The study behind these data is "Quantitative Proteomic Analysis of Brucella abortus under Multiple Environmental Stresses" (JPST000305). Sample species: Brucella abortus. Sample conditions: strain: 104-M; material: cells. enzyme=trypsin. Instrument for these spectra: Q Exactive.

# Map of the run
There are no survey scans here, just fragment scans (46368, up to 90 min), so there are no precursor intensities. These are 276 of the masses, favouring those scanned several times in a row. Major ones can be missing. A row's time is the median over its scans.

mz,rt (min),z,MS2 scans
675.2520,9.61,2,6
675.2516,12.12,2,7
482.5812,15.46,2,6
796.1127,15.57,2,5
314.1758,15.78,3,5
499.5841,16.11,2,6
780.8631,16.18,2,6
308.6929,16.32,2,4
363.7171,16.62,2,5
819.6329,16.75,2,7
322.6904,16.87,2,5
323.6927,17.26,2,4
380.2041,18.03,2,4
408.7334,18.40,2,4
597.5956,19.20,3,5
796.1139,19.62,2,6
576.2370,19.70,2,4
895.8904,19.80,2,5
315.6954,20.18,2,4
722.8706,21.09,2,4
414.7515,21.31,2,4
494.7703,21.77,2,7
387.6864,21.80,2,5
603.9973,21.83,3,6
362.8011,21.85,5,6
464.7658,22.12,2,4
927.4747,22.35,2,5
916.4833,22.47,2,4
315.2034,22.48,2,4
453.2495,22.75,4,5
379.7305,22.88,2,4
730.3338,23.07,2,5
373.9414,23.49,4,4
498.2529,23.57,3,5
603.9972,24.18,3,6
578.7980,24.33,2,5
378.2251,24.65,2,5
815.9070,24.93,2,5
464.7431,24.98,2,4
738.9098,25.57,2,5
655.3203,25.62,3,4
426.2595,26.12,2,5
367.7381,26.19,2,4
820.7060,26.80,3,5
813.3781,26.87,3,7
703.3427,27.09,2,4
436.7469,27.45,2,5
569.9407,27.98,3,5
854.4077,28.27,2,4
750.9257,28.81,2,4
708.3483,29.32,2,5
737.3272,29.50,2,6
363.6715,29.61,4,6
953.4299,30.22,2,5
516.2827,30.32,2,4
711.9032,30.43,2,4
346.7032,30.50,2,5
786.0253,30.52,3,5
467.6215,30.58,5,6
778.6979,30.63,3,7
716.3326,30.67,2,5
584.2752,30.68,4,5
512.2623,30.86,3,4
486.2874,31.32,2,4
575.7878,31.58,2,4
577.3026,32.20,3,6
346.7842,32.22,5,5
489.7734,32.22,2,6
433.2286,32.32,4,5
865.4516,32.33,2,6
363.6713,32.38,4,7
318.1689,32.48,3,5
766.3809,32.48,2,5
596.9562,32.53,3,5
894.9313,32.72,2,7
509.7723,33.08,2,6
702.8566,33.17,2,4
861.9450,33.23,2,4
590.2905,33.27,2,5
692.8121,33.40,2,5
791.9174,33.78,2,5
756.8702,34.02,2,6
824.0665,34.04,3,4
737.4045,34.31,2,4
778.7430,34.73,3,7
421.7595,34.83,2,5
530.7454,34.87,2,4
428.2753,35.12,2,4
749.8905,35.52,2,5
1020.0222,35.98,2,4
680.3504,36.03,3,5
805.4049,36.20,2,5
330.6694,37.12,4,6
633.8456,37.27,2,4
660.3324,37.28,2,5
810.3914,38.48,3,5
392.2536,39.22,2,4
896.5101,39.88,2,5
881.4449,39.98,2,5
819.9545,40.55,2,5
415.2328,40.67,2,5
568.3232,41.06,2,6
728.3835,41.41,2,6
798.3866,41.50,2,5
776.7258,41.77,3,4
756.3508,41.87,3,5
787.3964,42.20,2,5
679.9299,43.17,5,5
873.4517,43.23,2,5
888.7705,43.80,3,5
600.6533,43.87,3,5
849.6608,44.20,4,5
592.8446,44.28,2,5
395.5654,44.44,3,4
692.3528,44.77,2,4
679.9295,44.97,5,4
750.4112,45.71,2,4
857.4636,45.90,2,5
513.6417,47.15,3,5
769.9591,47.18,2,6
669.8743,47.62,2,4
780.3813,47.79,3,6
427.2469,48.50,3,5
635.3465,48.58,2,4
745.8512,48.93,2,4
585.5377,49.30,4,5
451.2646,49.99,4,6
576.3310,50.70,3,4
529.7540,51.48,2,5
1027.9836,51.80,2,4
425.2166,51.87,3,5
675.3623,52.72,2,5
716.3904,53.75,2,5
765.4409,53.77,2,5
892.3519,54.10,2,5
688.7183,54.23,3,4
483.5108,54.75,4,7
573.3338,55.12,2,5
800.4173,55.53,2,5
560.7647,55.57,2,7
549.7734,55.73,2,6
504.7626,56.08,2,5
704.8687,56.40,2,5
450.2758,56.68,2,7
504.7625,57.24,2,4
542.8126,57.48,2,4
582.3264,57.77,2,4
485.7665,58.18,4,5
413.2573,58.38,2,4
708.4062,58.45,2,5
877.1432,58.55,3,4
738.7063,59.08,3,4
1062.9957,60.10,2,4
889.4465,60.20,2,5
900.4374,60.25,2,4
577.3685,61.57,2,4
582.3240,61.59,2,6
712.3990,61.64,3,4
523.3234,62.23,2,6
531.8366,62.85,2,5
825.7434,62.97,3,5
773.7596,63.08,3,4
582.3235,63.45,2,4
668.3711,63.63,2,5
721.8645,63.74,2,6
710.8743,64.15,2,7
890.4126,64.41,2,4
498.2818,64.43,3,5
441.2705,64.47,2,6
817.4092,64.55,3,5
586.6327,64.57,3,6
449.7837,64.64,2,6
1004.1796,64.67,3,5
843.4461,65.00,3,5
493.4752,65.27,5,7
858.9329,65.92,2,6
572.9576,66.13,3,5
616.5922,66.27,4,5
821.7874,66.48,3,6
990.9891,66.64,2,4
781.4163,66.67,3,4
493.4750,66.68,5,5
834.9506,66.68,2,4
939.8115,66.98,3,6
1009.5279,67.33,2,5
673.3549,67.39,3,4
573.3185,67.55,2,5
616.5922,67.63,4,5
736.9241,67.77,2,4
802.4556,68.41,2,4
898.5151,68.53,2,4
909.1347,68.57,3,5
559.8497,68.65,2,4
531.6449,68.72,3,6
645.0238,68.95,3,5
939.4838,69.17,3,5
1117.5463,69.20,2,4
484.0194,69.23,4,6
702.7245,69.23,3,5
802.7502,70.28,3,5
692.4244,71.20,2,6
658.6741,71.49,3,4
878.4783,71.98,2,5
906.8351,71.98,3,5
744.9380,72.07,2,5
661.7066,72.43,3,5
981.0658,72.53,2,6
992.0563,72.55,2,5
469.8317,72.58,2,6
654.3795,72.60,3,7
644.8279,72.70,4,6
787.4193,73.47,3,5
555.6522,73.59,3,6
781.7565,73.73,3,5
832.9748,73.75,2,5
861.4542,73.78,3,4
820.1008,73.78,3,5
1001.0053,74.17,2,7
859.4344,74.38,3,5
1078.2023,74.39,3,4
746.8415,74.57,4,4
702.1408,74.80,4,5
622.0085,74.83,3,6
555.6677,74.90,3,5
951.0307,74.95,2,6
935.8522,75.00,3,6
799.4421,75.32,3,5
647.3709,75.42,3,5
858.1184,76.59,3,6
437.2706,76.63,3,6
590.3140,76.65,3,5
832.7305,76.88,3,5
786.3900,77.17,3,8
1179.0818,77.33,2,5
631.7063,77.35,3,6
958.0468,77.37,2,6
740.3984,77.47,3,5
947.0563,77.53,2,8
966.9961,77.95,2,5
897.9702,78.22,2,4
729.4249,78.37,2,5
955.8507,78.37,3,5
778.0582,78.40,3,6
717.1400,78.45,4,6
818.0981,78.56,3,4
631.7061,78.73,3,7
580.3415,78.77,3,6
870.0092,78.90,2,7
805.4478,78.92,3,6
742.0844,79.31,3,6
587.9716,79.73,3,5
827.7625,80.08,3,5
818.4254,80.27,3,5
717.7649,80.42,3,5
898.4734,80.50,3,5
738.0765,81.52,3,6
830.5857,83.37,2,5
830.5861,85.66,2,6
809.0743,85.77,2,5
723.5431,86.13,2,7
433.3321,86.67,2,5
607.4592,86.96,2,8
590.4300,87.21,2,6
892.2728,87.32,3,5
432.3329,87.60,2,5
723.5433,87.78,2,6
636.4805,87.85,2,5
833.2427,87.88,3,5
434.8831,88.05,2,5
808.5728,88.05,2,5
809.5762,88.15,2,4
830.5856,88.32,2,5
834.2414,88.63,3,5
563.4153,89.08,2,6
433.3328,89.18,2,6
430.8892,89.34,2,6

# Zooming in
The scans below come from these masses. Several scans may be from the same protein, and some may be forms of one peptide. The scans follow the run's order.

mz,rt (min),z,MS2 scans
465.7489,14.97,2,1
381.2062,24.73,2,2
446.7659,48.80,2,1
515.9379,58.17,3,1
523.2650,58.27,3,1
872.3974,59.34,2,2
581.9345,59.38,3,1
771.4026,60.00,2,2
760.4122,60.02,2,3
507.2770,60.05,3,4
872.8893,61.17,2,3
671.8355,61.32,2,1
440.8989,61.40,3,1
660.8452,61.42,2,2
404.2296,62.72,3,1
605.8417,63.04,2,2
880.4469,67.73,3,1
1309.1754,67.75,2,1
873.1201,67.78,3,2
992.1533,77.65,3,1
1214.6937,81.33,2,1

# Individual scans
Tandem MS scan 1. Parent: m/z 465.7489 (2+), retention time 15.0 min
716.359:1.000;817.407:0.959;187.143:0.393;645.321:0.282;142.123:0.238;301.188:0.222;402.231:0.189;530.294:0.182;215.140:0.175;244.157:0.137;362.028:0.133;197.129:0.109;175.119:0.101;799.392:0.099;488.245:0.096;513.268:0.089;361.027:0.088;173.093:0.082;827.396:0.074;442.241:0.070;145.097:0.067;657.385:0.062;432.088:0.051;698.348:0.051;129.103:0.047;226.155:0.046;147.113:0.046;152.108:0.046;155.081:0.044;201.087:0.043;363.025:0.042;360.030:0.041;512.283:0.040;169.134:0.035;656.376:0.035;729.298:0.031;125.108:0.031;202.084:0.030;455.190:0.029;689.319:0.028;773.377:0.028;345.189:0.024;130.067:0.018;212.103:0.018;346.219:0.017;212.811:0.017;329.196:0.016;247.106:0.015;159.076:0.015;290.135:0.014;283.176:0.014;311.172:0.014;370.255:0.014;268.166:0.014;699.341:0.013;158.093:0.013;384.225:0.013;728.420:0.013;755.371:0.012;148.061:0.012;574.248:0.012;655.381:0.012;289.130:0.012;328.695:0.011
Matched peaks: y1-H2O at 129.10; TA-CO internal at 145.10; y1 at 147.11; GP internal at 155.08; TG internal at 159.08; TA internal at 173.09; a2 at 187.14; b2-H2O at 197.13; b2 at 215.14; y2-H2O at 226.16; b3-H2O at 268.17; y3-H2O at 283.18; y3 at 301.19; y4-H2O at 384.23; y4 at 402.23; y5-H2O at 512.28; y5-NH3 at 513.27; y5 at 530.29; y6 at 645.32; y7-H2O at 698.35; y7 at 716.36; y8-H2O at 799.39; y8 at 817.41
Best candidate: ITADQTGPK
Certainty: 0.99
Next best: none

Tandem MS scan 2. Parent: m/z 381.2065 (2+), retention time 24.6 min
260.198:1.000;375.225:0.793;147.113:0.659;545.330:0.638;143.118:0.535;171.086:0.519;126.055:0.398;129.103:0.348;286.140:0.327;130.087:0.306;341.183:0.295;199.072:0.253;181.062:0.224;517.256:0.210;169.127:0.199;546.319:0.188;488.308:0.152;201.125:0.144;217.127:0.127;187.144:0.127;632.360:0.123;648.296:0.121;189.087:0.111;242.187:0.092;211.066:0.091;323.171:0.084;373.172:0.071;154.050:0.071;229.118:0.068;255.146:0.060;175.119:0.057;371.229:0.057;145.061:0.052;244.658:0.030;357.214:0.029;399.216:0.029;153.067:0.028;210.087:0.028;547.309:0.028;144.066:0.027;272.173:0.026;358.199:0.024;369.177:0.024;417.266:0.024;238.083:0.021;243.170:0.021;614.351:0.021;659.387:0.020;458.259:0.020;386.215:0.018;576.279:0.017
Matched peaks: y1-H2O at 129.10; y1-NH3 at 130.09; SG internal at 145.06; y1 at 147.11; a2 at 189.09; b2-H2O at 199.07; ID-CO internal at 201.13; ID internal at 229.12; y2-H2O at 242.19; y2-NH3 at 243.17; y4++ at 244.66; y2 at 260.20; GID internal at 286.14; y3-H2O at 357.21; y3-NH3 at 358.20; b4-H2O at 369.18; SGID internal at 373.17; y3 at 375.23; y4 at 488.31; y5 at 545.33; y6-H2O at 614.35; y6 at 632.36
Best candidate: ESGIDLK
Certainty: 0.99
Next best: none

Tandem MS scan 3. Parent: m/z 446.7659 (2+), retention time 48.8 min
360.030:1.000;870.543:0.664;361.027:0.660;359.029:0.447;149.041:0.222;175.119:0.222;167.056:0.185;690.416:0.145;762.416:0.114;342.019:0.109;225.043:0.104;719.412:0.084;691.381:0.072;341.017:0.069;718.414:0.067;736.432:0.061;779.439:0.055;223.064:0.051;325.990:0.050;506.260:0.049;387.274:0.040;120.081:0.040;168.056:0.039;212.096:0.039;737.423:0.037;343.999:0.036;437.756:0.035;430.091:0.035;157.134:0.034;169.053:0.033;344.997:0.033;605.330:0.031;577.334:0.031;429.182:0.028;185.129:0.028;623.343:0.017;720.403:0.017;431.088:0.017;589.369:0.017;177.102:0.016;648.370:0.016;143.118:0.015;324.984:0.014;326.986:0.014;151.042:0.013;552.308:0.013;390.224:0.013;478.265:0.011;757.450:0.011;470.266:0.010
Matched peaks: a2 at 157.13; y1 at 175.12; b2 at 185.13; y3 at 387.27; y7++ at 390.22; precursor-H2O++ at 437.76; a5 at 478.27; b5 at 506.26; a6 at 577.33; b6 at 605.33; a7 at 690.42; y6-NH3 at 691.38; b7 at 718.41; y7-NH3 at 762.42; y7 at 779.44
Best candidate: IAGLEVLR, carrying a sodium ion in place of a proton (+21.982 Da) at an undetermined site
Certainty: 0.40
Next best: none

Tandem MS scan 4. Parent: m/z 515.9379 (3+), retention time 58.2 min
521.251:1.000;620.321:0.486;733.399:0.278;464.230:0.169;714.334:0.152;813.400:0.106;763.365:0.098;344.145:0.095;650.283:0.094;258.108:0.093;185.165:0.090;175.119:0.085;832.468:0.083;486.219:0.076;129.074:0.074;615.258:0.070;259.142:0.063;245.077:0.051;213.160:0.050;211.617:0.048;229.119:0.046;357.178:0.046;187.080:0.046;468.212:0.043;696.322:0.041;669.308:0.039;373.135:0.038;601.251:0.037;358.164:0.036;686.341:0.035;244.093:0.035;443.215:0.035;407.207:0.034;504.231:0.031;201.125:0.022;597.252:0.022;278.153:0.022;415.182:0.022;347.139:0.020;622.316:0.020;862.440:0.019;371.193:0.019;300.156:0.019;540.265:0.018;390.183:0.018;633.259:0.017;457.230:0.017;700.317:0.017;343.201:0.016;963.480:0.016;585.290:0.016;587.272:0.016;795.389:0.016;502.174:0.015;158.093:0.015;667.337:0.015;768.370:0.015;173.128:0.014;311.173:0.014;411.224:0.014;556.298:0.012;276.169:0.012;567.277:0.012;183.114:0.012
Matched peaks: y1-NH3 at 158.09; y1 at 175.12; VL-CO internal at 185.17; ID-CO internal at 201.13; VL internal at 213.16; ID internal at 229.12; DE internal at 245.08; b3 at 258.11; y2-NH3 at 259.14; y2 at 276.17; GEI internal at 300.16; DEV internal at 344.15; GGMT internal at 347.14; b4 at 371.19; y3-NH3 at 390.18; y3 at 407.21; GEID internal at 415.18; DEVV internal at 443.22; IDEV internal at 457.23; y4 at 464.23; b5-H2O at 468.21; b5 at 486.22; y5-NH3 at 504.23; y5 at 521.25; a6 at 587.27; b6-H2O at 597.25; b6 at 615.26; y6 at 620.32; a7 at 686.34; b7-H2O at 696.32; b7 at 714.33; y7 at 733.40; b8-H2O at 795.39; b8 at 813.40; y8 at 832.47
Best candidate: AGEIDEVVLVGGMTR
Certainty: 0.99
Next best: none

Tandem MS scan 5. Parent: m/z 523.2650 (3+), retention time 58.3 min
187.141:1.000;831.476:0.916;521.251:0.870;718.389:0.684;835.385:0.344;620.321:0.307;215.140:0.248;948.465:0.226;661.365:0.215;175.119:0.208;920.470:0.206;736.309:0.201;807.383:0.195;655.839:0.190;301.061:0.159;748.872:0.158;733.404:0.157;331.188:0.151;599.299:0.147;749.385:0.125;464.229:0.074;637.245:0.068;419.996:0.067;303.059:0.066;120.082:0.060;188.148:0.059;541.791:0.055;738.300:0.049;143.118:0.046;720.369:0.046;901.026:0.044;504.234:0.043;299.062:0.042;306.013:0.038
Against scan 4, this peptide measures about 21.98 Da heavier. Shared peaks include that scan's y1, y4, y5, y6 and y7. Moved by the same mass: that scan's b6 to 637.25, b7 to 736.31, b8 to 835.39.
Matched peaks: y1 at 175.12; y4 at 464.23; y5 at 521.25; y10++ at 541.79; y11++ at 599.30; y6 at 620.32; b6 at 637.25; y12++ at 655.84; y13++ at 720.37; y7 at 733.40; b7 at 736.31; y14++ at 748.87; a8 at 807.38; b8 at 835.39; a9 at 920.47; b9 at 948.47
Best candidate: AGEIDEVVLVGGMTR, carrying a sodium ion in place of a proton (+21.982 Da) at an undetermined site
Certainty: 0.90
Next best: none

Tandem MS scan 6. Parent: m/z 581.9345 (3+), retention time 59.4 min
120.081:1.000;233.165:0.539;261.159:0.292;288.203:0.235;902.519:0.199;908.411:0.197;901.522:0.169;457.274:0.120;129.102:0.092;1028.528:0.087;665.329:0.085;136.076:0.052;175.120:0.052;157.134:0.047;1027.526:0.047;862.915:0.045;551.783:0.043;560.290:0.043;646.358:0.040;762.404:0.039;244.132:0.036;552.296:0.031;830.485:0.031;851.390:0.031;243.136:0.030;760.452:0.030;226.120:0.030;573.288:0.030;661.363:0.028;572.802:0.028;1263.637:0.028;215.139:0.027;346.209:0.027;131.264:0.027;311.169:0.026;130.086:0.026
Matched peaks: immonium F at 120.08; y1 at 175.12; FL-CO internal at 233.17; FL internal at 261.16; y2 at 288.20; y5 at 665.33; y7 at 851.39; y8 at 908.41
Best candidate: STNGDTFLGGEDFDIR
Certainty: 0.90
Next best: none

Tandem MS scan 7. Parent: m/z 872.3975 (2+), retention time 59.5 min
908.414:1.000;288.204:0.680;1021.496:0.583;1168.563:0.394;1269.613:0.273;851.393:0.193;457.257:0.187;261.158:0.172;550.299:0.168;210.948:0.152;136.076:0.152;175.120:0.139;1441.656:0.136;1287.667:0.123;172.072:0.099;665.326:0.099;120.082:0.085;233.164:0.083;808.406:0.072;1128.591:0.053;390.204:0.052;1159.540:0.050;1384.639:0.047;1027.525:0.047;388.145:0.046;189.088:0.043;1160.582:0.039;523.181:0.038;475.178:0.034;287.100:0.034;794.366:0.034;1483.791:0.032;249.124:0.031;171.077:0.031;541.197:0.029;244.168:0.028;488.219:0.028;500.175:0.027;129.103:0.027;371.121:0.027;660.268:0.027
Same neutral mass as scan 6, in a different charge state and at about the same time. Shared peaks include scan 6's y1, y2, y5, y7 and y8.
Matched peaks: immonium F at 120.08; b2-H2O at 171.08; NG internal at 172.07; y1 at 175.12; b2 at 189.09; FL-CO internal at 233.16; TF internal at 249.12; FL internal at 261.16; NGD internal at 287.10; y2 at 288.20; TNGD internal at 388.15; b5 at 475.18; y4 at 550.30; y5 at 665.33; y6 at 794.37; y7 at 851.39; y8 at 908.41; y9 at 1021.50; y10 at 1168.56; y11 at 1269.61; y12 at 1384.64; y13 at 1441.66
Best candidate: STNGDTFLGGEDFDIR
Certainty: 0.99
Next best: none

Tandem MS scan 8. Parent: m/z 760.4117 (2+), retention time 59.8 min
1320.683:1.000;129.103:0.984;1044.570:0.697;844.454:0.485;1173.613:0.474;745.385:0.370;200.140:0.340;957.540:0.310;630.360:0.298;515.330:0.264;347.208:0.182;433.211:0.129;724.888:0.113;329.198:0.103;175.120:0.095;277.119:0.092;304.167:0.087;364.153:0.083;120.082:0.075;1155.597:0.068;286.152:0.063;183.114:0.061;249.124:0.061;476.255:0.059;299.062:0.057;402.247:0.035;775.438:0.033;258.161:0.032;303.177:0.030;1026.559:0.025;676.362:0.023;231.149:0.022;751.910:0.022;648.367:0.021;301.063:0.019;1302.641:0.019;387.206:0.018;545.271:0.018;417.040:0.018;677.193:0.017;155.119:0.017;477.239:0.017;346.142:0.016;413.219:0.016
Matched peaks: immonium F at 120.08; y1 at 175.12; b2-NH3 at 183.11; b2 at 200.14; FE-CO internal at 249.12; FE internal at 277.12; y2-NH3 at 286.15; y2 at 303.18; b3-H2O at 329.20; FES-H2O internal at 346.14; b3 at 347.21; FES internal at 364.15; y3 at 402.25; b4 at 476.26; y4 at 515.33; b5-H2O at 545.27; y5 at 630.36; b6 at 676.36; y12++ at 724.89; y6 at 745.39; b7 at 775.44; y7 at 844.45; y8 at 957.54; y9-H2O at 1026.56; y9 at 1044.57; y10-H2O at 1155.60; y10 at 1173.61; y11 at 1320.68
Best candidate: AKFESLVDDLVQR
Certainty: 0.99
Next best: none

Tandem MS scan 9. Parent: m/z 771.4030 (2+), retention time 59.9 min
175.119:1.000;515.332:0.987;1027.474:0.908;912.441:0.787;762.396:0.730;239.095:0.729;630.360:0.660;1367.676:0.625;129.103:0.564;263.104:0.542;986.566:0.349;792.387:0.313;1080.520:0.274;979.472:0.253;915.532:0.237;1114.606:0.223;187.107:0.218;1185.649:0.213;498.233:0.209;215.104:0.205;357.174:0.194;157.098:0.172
Matched peaks: y1 at 175.12; VD-CO internal at 187.11; VD internal at 215.10; b4 at 498.23; y4 at 515.33; y5 at 630.36; precursor-H2O++ at 762.40; b8 at 912.44; b9 at 1027.47; b12 at 1367.68
Best candidate: AKFESLVDDLVQR plus a sodium ion in place of a proton (+21.982 Da), site not determined
Certainty: 0.40
Next best: none

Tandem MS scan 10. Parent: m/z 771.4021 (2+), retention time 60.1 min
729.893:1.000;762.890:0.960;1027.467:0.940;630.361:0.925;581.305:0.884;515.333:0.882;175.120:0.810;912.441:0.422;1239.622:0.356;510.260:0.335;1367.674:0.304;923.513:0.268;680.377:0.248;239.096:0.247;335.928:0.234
Matched peaks: y1 at 175.12; y4 at 515.33; y5 at 630.36; precursor-NH3++ at 762.89; b8 at 912.44; b9 at 1027.47; b11 at 1239.62; b12 at 1367.67
Best candidate: AKFESLVDDLVQR, carrying a sodium ion in place of a proton (+21.982 Da) at an undetermined site
Certainty: 0.40
Next best: none

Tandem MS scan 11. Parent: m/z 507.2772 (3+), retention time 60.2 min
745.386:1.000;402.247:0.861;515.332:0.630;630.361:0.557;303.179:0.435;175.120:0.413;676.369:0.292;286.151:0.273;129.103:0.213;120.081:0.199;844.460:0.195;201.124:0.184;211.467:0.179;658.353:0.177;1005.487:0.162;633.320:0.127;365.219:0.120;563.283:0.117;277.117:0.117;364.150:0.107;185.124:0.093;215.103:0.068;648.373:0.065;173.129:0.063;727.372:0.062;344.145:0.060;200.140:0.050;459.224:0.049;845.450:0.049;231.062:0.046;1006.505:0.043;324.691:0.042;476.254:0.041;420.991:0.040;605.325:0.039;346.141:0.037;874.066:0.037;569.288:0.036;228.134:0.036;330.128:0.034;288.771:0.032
The same neutral mass as scan 8, at another charge and at about the same time. Recurring here: scan 8's b6, y1, y2, y3, y4, y5, y6 and y7.
Matched peaks: immonium F at 120.08; SL-CO internal at 173.13; y1 at 175.12; b2 at 200.14; SL internal at 201.12; VD internal at 215.10; VQ internal at 228.13; DD internal at 231.06; FE internal at 277.12; y2-NH3 at 286.15; y2 at 303.18; VDD internal at 330.13; DDL internal at 344.15; FES-H2O internal at 346.14; FES internal at 364.15; y3 at 402.25; b4-NH3 at 459.22; b4 at 476.25; y4 at 515.33; b5 at 563.28; y5 at 630.36; a6 at 648.37; b6-H2O at 658.35; b6 at 676.37; y6-H2O at 727.37; y6 at 745.39; y7 at 844.46; b9 at 1005.49
Best candidate: AKFESLVDDLVQR
Certainty: 0.98
Next best: none

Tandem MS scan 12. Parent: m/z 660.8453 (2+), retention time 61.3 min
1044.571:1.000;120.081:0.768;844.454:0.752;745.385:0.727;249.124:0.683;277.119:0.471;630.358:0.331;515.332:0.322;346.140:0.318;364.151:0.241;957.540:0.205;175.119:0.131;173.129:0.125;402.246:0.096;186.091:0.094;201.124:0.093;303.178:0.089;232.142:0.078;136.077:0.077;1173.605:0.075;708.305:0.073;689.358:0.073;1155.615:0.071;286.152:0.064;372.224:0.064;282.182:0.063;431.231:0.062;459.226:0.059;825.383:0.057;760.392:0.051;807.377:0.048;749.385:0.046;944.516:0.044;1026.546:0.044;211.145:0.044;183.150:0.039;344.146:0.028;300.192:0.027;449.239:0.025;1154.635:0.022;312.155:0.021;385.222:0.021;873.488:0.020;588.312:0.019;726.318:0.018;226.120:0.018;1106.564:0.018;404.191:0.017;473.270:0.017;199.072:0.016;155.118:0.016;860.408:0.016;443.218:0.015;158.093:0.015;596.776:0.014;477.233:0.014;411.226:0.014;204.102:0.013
Against scan 8, this peptide measures about 199.13 Da lighter. The peaks in common include that scan's y3, y4, y5, y6, y7, y8, y9 and y10. Shifted by that mass: that scan's b4 to 277.12 (b2 here), b6 to 477.23 (b4 here).
Matched peaks: immonium F at 120.08; y1-NH3 at 158.09; SL-CO internal at 173.13; y1 at 175.12; SL internal at 201.12; a2 at 249.12; b2 at 277.12; SLV-H2O internal at 282.18; y2-NH3 at 286.15; SLV internal at 300.19; y2 at 303.18; DDL internal at 344.15; b3-H2O at 346.14; b3 at 364.15; y3-NH3 at 385.22; y3 at 402.25; a4 at 449.24; b4-H2O at 459.23; b4 at 477.23; y4 at 515.33; y5 at 630.36; y6 at 745.39; y7 at 844.45; y8 at 957.54; y9 at 1044.57; y10 at 1173.61
Best candidate: FESLVDDLVQR
Certainty: 0.99
Next best: none

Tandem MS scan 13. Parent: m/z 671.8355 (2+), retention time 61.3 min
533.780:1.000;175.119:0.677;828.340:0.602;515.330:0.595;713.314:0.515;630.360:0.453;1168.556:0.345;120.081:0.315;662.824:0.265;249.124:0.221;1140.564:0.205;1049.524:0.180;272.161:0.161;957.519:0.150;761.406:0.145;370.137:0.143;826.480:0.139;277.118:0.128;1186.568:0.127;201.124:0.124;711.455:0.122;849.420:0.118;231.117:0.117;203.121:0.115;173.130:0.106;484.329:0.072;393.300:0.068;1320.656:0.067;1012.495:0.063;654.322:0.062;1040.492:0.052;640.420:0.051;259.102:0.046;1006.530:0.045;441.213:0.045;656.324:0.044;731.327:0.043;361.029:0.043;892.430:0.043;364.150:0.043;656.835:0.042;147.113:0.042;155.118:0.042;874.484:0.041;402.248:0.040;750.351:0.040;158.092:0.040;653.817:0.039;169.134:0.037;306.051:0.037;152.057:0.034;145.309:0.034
Relative to scan 12, this peptide measures about 21.98 Da heavier. Recurring here: that scan's b2, b3, y1, y3, y4 and y5.
Matched peaks: immonium F at 120.08; y1-NH3 at 158.09; SL-CO internal at 173.13; y1 at 175.12; SL internal at 201.12; a2 at 249.12; b2 at 277.12; b3 at 364.15; y3 at 402.25; y4 at 515.33; y9++ at 533.78; y5 at 630.36; precursor-H2O++ at 662.82; b6 at 713.31; b7 at 828.34; a9 at 1012.50; b9 at 1040.49; y9-NH3 at 1049.52; a10 at 1140.56; b10 at 1168.56
Best candidate: FESLVDDLVQR + a sodium ion in place of a proton (+21.982 Da) (site open)
Certainty: 0.90
Next best: none

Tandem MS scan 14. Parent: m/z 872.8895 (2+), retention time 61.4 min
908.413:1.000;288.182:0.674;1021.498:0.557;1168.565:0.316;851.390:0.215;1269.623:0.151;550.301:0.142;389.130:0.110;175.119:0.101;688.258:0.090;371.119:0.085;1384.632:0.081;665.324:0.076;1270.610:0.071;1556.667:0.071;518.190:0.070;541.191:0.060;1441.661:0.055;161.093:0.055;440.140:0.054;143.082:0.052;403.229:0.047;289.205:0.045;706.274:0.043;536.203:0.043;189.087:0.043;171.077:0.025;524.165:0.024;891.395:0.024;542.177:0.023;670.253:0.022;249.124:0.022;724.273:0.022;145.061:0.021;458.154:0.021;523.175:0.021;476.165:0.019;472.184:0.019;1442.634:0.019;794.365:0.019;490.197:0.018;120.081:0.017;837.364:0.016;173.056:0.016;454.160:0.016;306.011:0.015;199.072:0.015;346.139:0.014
Against scan 6, this peptide measures about 0.98 Da heavier. The peaks in common include that scan's y1, y5, y7 and y8.
Matched peaks: immonium F at 120.08; N(+0.98)G-CO internal at 145.06; a2 at 161.09; b2-H2O at 171.08; N(+0.98)G internal at 173.06; y1 at 175.12; b2 at 189.09; TF internal at 249.12; TN(+0.98)GD internal at 389.13; y3 at 403.23; b5-H2O at 458.15; b5 at 476.17; y4 at 550.30; y5 at 665.32; b7-H2O at 706.27; b7 at 724.27; y6 at 794.37; b8 at 837.36; y7 at 851.39; y8-NH3 at 891.40; y8 at 908.41; y9 at 1021.50; y10 at 1168.57; y11 at 1269.62; y12 at 1384.63; y13 at 1441.66; y14 at 1556.67
Best candidate: STN(+0.98)GDTFLGGEDFDIR
Certainty: 0.99
Next best: none

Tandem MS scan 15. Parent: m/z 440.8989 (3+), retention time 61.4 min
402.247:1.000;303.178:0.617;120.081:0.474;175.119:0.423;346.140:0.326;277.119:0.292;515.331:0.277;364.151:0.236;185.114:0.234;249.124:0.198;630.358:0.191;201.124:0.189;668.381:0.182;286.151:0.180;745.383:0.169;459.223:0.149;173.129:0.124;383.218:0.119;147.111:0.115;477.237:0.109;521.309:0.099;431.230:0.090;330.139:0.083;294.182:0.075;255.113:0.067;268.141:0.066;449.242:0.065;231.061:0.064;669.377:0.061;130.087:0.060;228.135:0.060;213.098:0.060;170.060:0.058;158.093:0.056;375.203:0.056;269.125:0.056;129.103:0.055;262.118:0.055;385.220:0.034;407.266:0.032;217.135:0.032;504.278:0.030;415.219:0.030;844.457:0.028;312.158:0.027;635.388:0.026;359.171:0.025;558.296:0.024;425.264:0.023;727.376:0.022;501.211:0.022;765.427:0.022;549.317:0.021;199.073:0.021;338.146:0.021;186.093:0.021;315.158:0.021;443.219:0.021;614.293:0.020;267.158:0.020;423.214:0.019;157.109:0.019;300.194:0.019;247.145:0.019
Same neutral mass as scan 12, in a different charge state and at about the same time. The peaks in common include scan 12's b4, y1, y2, y3, y4, y5, y6 and y7.
Matched peaks: immonium F at 120.08; y1-H2O at 157.11; y1-NH3 at 158.09; SL-CO internal at 173.13; y1 at 175.12; SL internal at 201.12; VQ internal at 228.14; DD internal at 231.06; a2 at 249.12; b2 at 277.12; y2-NH3 at 286.15; SLV internal at 300.19; y2 at 303.18; b3-H2O at 346.14; b3 at 364.15; y3-NH3 at 385.22; y3 at 402.25; SLVD internal at 415.22; a4 at 449.24; b4-H2O at 459.22; b4 at 477.24; y4 at 515.33; b5-H2O at 558.30; y5 at 630.36; y6-H2O at 727.38; y6 at 745.38; y7 at 844.46
Best candidate: FESLVDDLVQR
Certainty: 0.99
Next best: none

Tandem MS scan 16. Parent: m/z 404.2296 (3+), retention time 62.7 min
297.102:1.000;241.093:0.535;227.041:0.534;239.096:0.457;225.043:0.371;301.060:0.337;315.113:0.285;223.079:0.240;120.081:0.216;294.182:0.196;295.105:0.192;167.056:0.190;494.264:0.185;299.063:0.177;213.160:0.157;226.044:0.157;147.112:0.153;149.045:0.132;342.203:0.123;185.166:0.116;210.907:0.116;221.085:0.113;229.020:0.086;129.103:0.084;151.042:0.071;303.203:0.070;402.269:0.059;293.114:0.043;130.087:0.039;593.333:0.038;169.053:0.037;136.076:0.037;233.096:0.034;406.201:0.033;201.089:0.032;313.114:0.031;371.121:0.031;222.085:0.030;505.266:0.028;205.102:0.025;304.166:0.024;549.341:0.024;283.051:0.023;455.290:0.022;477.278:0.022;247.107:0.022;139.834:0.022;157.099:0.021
Matched peaks: immonium F at 120.08; y1-H2O at 129.10; y1-NH3 at 130.09; immonium Y at 136.08; y1 at 147.11; a2 at 185.17; b2 at 213.16; y2 at 294.18; b3 at 342.20; y3-NH3 at 406.20; y4 at 494.26; b4 at 505.27; y5 at 593.33
Best candidate: LVEYLVAEFK
Certainty: 0.99
Next best: none

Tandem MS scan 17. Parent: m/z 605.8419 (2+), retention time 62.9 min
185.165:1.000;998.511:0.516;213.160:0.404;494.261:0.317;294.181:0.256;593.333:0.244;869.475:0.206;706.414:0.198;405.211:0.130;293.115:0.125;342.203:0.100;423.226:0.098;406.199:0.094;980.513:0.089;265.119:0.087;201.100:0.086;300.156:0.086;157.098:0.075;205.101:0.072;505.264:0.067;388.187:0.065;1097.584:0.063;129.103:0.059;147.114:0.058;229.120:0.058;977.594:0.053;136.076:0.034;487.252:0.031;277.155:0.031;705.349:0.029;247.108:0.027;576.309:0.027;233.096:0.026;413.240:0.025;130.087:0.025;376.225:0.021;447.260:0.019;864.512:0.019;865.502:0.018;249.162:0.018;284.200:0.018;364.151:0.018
Same neutral mass as scan 16, at another charge and at about the same time. Recurring here: scan 16's b2, b3, b4, y1, y2, y4 and y5.
Matched peaks: y1-H2O at 129.10; y1-NH3 at 130.09; immonium Y at 136.08; y1 at 147.11; a2 at 185.17; b2 at 213.16; VE internal at 229.12; EY-CO internal at 265.12; y2-NH3 at 277.16; LVA internal at 284.20; EY internal at 293.12; y2 at 294.18; VAE internal at 300.16; b3 at 342.20; YLV internal at 376.23; y3-H2O at 405.21; y3-NH3 at 406.20; LVAE internal at 413.24; y3 at 423.23; YLVA internal at 447.26; b4-H2O at 487.25; y4 at 494.26; b4 at 505.26; y5-NH3 at 576.31; y5 at 593.33; y6 at 706.41; y7 at 869.48; y8-H2O at 980.51; y8 at 998.51; y9 at 1097.58
Best candidate: LVEYLVAEFK
Certainty: 0.99
Next best: none

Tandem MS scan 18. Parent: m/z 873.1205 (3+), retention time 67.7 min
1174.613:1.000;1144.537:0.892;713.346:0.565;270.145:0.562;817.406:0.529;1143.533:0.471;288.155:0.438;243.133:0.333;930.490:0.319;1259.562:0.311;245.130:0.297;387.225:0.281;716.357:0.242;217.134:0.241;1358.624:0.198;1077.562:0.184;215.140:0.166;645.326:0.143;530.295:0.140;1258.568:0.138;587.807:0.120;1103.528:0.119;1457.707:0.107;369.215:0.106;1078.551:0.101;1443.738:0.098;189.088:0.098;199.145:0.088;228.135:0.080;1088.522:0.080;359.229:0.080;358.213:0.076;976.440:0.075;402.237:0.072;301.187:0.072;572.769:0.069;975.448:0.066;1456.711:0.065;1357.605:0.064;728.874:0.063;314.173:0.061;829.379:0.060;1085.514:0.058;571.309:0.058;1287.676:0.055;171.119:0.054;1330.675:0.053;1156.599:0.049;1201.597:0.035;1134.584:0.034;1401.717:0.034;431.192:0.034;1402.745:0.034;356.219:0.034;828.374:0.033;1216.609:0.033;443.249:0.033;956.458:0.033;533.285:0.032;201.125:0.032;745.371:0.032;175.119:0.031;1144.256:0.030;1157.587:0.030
Against scan 1, the neutral mass is about 1686.86 Da heavier. Shared peaks include scan 1's y3, y4, y5, y6, y7 and y8.
Matched peaks: a2 at 215.14; b2 at 243.13; LSS-H2O internal at 270.15; LSS internal at 288.16; y3 at 301.19; b3 at 356.22; LPF internal at 358.21; y4 at 402.24; SSQQ internal at 431.19; b4 at 443.25; y5 at 530.30; y11++ at 587.81; y6 at 645.33; y7 at 716.36; b7 at 745.37; y8 at 817.41; y9 at 930.49; b9-H2O at 956.46; y10 at 1077.56; b10-H2O at 1085.51; b10 at 1103.53; y11-H2O at 1156.60; y11-NH3 at 1157.59; y11 at 1174.61; b11 at 1216.61; y12 at 1287.68; y13 at 1401.72; b13 at 1443.74
Best candidate: IELSSSQQTEINLPFITADQTGPK
Certainty: 0.99
Next best: none

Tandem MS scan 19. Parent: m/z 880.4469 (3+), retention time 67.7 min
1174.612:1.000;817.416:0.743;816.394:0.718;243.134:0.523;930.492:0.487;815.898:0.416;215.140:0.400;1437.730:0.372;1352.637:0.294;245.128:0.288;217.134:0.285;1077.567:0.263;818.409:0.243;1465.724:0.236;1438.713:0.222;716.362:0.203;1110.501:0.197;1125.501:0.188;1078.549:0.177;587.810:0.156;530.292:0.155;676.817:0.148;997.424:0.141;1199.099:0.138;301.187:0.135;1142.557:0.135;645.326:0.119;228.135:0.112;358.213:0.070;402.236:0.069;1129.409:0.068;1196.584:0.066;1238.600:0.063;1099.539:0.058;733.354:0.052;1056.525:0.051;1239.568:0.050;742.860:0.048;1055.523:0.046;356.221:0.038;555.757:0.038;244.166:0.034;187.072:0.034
Relative to scan 18, the neutral mass is about 21.98 Da heavier. The peaks in common include that scan's y4, y6, y7, y8, y9, y10, y11 and y11++. Moved by the same mass: scan 18's b10 to 1125.50, b11 to 1238.60, b13 to 1465.72.
Matched peaks: AD internal at 187.07; a2 at 215.14; PF-CO internal at 217.13; IN internal at 228.14; b2 at 243.13; y2 at 244.17; PF internal at 245.13; y3 at 301.19; b3 at 356.22; LPF internal at 358.21; y4 at 402.24; b5 at 530.29; y11++ at 587.81; y6 at 645.33; y7 at 716.36; y8 at 817.42; y9 at 930.49; y19++ at 1055.52; y10 at 1077.57; b10 at 1125.50; y21++ at 1142.56; y11 at 1174.61; y22++ at 1199.10; b11 at 1238.60; b12 at 1352.64; a13 at 1437.73; b13 at 1465.72
Best candidate: IELSSSQQTEINLPFITADQTGPK plus a sodium ion in place of a proton (+21.982 Da), site not determined
Certainty: 0.90
Next best: none

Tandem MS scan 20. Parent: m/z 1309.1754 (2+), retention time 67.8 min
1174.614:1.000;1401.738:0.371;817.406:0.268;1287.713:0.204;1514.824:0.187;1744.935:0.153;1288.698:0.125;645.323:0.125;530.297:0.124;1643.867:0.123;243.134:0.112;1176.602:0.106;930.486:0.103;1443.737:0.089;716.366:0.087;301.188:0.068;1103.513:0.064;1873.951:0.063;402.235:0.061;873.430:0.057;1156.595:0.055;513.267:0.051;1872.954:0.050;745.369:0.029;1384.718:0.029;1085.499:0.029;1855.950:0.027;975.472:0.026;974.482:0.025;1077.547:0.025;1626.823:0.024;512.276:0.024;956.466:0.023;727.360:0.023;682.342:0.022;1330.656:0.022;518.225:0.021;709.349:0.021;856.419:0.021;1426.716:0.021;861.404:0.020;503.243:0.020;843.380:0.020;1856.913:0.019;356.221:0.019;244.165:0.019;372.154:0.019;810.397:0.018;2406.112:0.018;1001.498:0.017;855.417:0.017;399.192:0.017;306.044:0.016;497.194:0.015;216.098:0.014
Same neutral mass as scan 18, in a different charge state and at about the same time. Recurring here: that scan's y5, y6, y7, y8, y9, y10, y11 and y13.
Matched peaks: SQ internal at 216.10; b2 at 243.13; y2 at 244.17; y3 at 301.19; b3 at 356.22; y4 at 402.24; b5-H2O at 512.28; y5-NH3 at 513.27; y5 at 530.30; y6 at 645.32; y7 at 716.37; b7-H2O at 727.36; b7 at 745.37; y8 at 817.41; b8-H2O at 855.42; b8-NH3 at 856.42; b8 at 873.43; y9 at 930.49; b9-H2O at 956.47; b9 at 974.48; y10 at 1077.55; b10-H2O at 1085.50; b10 at 1103.51; y11-H2O at 1156.60; y11 at 1174.61; y12 at 1287.71; b12 at 1330.66; y13-NH3 at 1384.72; y13 at 1401.74; b13-NH3 at 1426.72; b13 at 1443.74; y14 at 1514.82; y15-NH3 at 1626.82; y15 at 1643.87; y16 at 1744.94; y17-NH3 at 1855.95; y17 at 1872.95; y17 13C at 1873.95
Best candidate: IELSSSQQTEINLPFITADQTGPK
Certainty: 0.99
Next best: none

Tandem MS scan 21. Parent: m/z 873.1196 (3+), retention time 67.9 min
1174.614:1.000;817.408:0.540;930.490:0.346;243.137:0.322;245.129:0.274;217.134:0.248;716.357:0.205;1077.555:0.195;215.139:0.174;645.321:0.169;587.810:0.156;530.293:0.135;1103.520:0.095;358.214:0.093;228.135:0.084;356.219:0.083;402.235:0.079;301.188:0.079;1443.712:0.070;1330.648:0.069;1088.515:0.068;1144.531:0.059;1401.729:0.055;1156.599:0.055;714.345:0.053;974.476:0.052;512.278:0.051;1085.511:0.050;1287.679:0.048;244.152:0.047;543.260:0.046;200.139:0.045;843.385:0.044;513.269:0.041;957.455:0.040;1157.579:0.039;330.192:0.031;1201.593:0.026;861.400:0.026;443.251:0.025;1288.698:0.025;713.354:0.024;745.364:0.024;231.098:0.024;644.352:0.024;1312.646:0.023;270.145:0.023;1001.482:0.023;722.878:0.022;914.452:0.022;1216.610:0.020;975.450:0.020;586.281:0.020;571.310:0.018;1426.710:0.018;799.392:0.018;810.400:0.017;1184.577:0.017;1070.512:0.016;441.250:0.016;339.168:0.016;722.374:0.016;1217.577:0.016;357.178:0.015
The same neutral mass as scan 20, at another charge and at about the same time. Recurring here: that scan's y5, y6, y7, y8, y9, y10, y11 and y13.
Matched peaks: IN-CO internal at 200.14; a2 at 215.14; PF-CO internal at 217.13; IN internal at 228.14; TE internal at 231.10; b2 at 243.14; PF internal at 245.13; y3 at 301.19; EIN-H2O internal at 339.17; b3 at 356.22; EIN internal at 357.18; LPF internal at 358.21; y4 at 402.24; b4 at 443.25; b5-H2O at 512.28; y5-NH3 at 513.27; y5 at 530.29; y11++ at 587.81; y12++ at 644.35; y6 at 645.32; y7 at 716.36; b7 at 745.36; y8-H2O at 799.39; y8 at 817.41; y9 at 930.49; b9-NH3 at 957.46; b9 at 974.48; y10 at 1077.56; b10-H2O at 1085.51; b10 at 1103.52; y11-H2O at 1156.60; y11-NH3 at 1157.58; y11 at 1174.61; b11 at 1216.61; y12 at 1287.68; b12-H2O at 1312.65; b12 at 1330.65; y13 at 1401.73; b13-NH3 at 1426.71
Best candidate: IELSSSQQTEINLPFITADQTGPK
Certainty: 0.99
Next best: none

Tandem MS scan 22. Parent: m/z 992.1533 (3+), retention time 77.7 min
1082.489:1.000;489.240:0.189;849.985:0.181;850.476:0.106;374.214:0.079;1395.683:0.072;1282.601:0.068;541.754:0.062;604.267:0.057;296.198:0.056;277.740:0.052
Matched peaks: y3 at 374.21; y4 at 489.24; y9++ at 541.75; y5 at 604.27; y9 at 1082.49; y11 at 1282.60; y12 at 1395.68
Best candidate: ETAESYLGETVTQAVITVPAYFN(+0.98)DAQR
Certainty: 0.60
Next best: none

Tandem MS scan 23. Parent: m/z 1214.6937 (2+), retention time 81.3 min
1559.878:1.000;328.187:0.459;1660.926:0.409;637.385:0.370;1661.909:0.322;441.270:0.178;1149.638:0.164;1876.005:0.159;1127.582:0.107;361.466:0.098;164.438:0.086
Matched peaks: b3 at 328.19; b4 at 441.27; y15 at 1559.88; y16 at 1660.93
Best candidate: DVLLLDVTPLSLGIETLGGVFTR
Certainty: 0.60
Next best: none

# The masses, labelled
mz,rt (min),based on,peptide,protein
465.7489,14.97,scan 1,ITADQTGPK,dnaK
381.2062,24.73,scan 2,ESGIDLK,dnaK
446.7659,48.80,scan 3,IAGLEVLR + a sodium ion in place of a proton (+21.982 Da) (site open) (only a guess),"dnaK, if the peptide is right"
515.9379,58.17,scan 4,AGEIDEVVLVGGMTR,dnaK
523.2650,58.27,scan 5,"AGEIDEVVLVGGMTR, carrying a sodium ion in place of a proton (+21.982 Da) at an undetermined site",dnaK
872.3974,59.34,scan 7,STNGDTFLGGEDFDIR,dnaK
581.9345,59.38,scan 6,STNGDTFLGGEDFDIR,dnaK
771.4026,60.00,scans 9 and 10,"AKFESLVDDLVQR plus a sodium ion in place of a proton (+21.982 Da), site not determined (only a guess)","dnaK, if the peptide is right"
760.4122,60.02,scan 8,AKFESLVDDLVQR,dnaK
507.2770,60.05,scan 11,AKFESLVDDLVQR,dnaK
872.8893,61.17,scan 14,STN(+0.98)GDTFLGGEDFDIR,dnaK
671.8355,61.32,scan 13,FESLVDDLVQR with a sodium ion in place of a proton (+21.982 Da) (unlocalised),dnaK
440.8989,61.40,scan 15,FESLVDDLVQR,dnaK
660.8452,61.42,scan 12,FESLVDDLVQR,dnaK
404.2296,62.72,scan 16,LVEYLVAEFK,dnaK
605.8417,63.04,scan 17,LVEYLVAEFK,dnaK
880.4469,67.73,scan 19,IELSSSQQTEINLPFITADQTGPK + a sodium ion in place of a proton (+21.982 Da) (site open),dnaK
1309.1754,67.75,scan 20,IELSSSQQTEINLPFITADQTGPK,dnaK
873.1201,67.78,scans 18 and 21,IELSSSQQTEINLPFITADQTGPK,dnaK
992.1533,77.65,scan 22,ETAESYLGETVTQAVITVPAYFN(+0.98)DAQR (uncertain),"dnaK, if the peptide is right"
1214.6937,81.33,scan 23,DVLLLDVTPLSLGIETLGGVFTR (uncertain),"dnaK, if the peptide is right"

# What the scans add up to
- Scans 1, 2, 4, 5, 6, 7, 8, 11, 12, 13, 14, 15, 16, 17, 18, 19, 20 and 21: 8 peptides of Chaperone protein DnaK (dnaK, Q57AD7). These scans cover residues 215-240, 242-248, 266-289, 298-310 and 326-340 of its 637 residues. Scans 3, 9, 10, 22 and 23 may belong here too.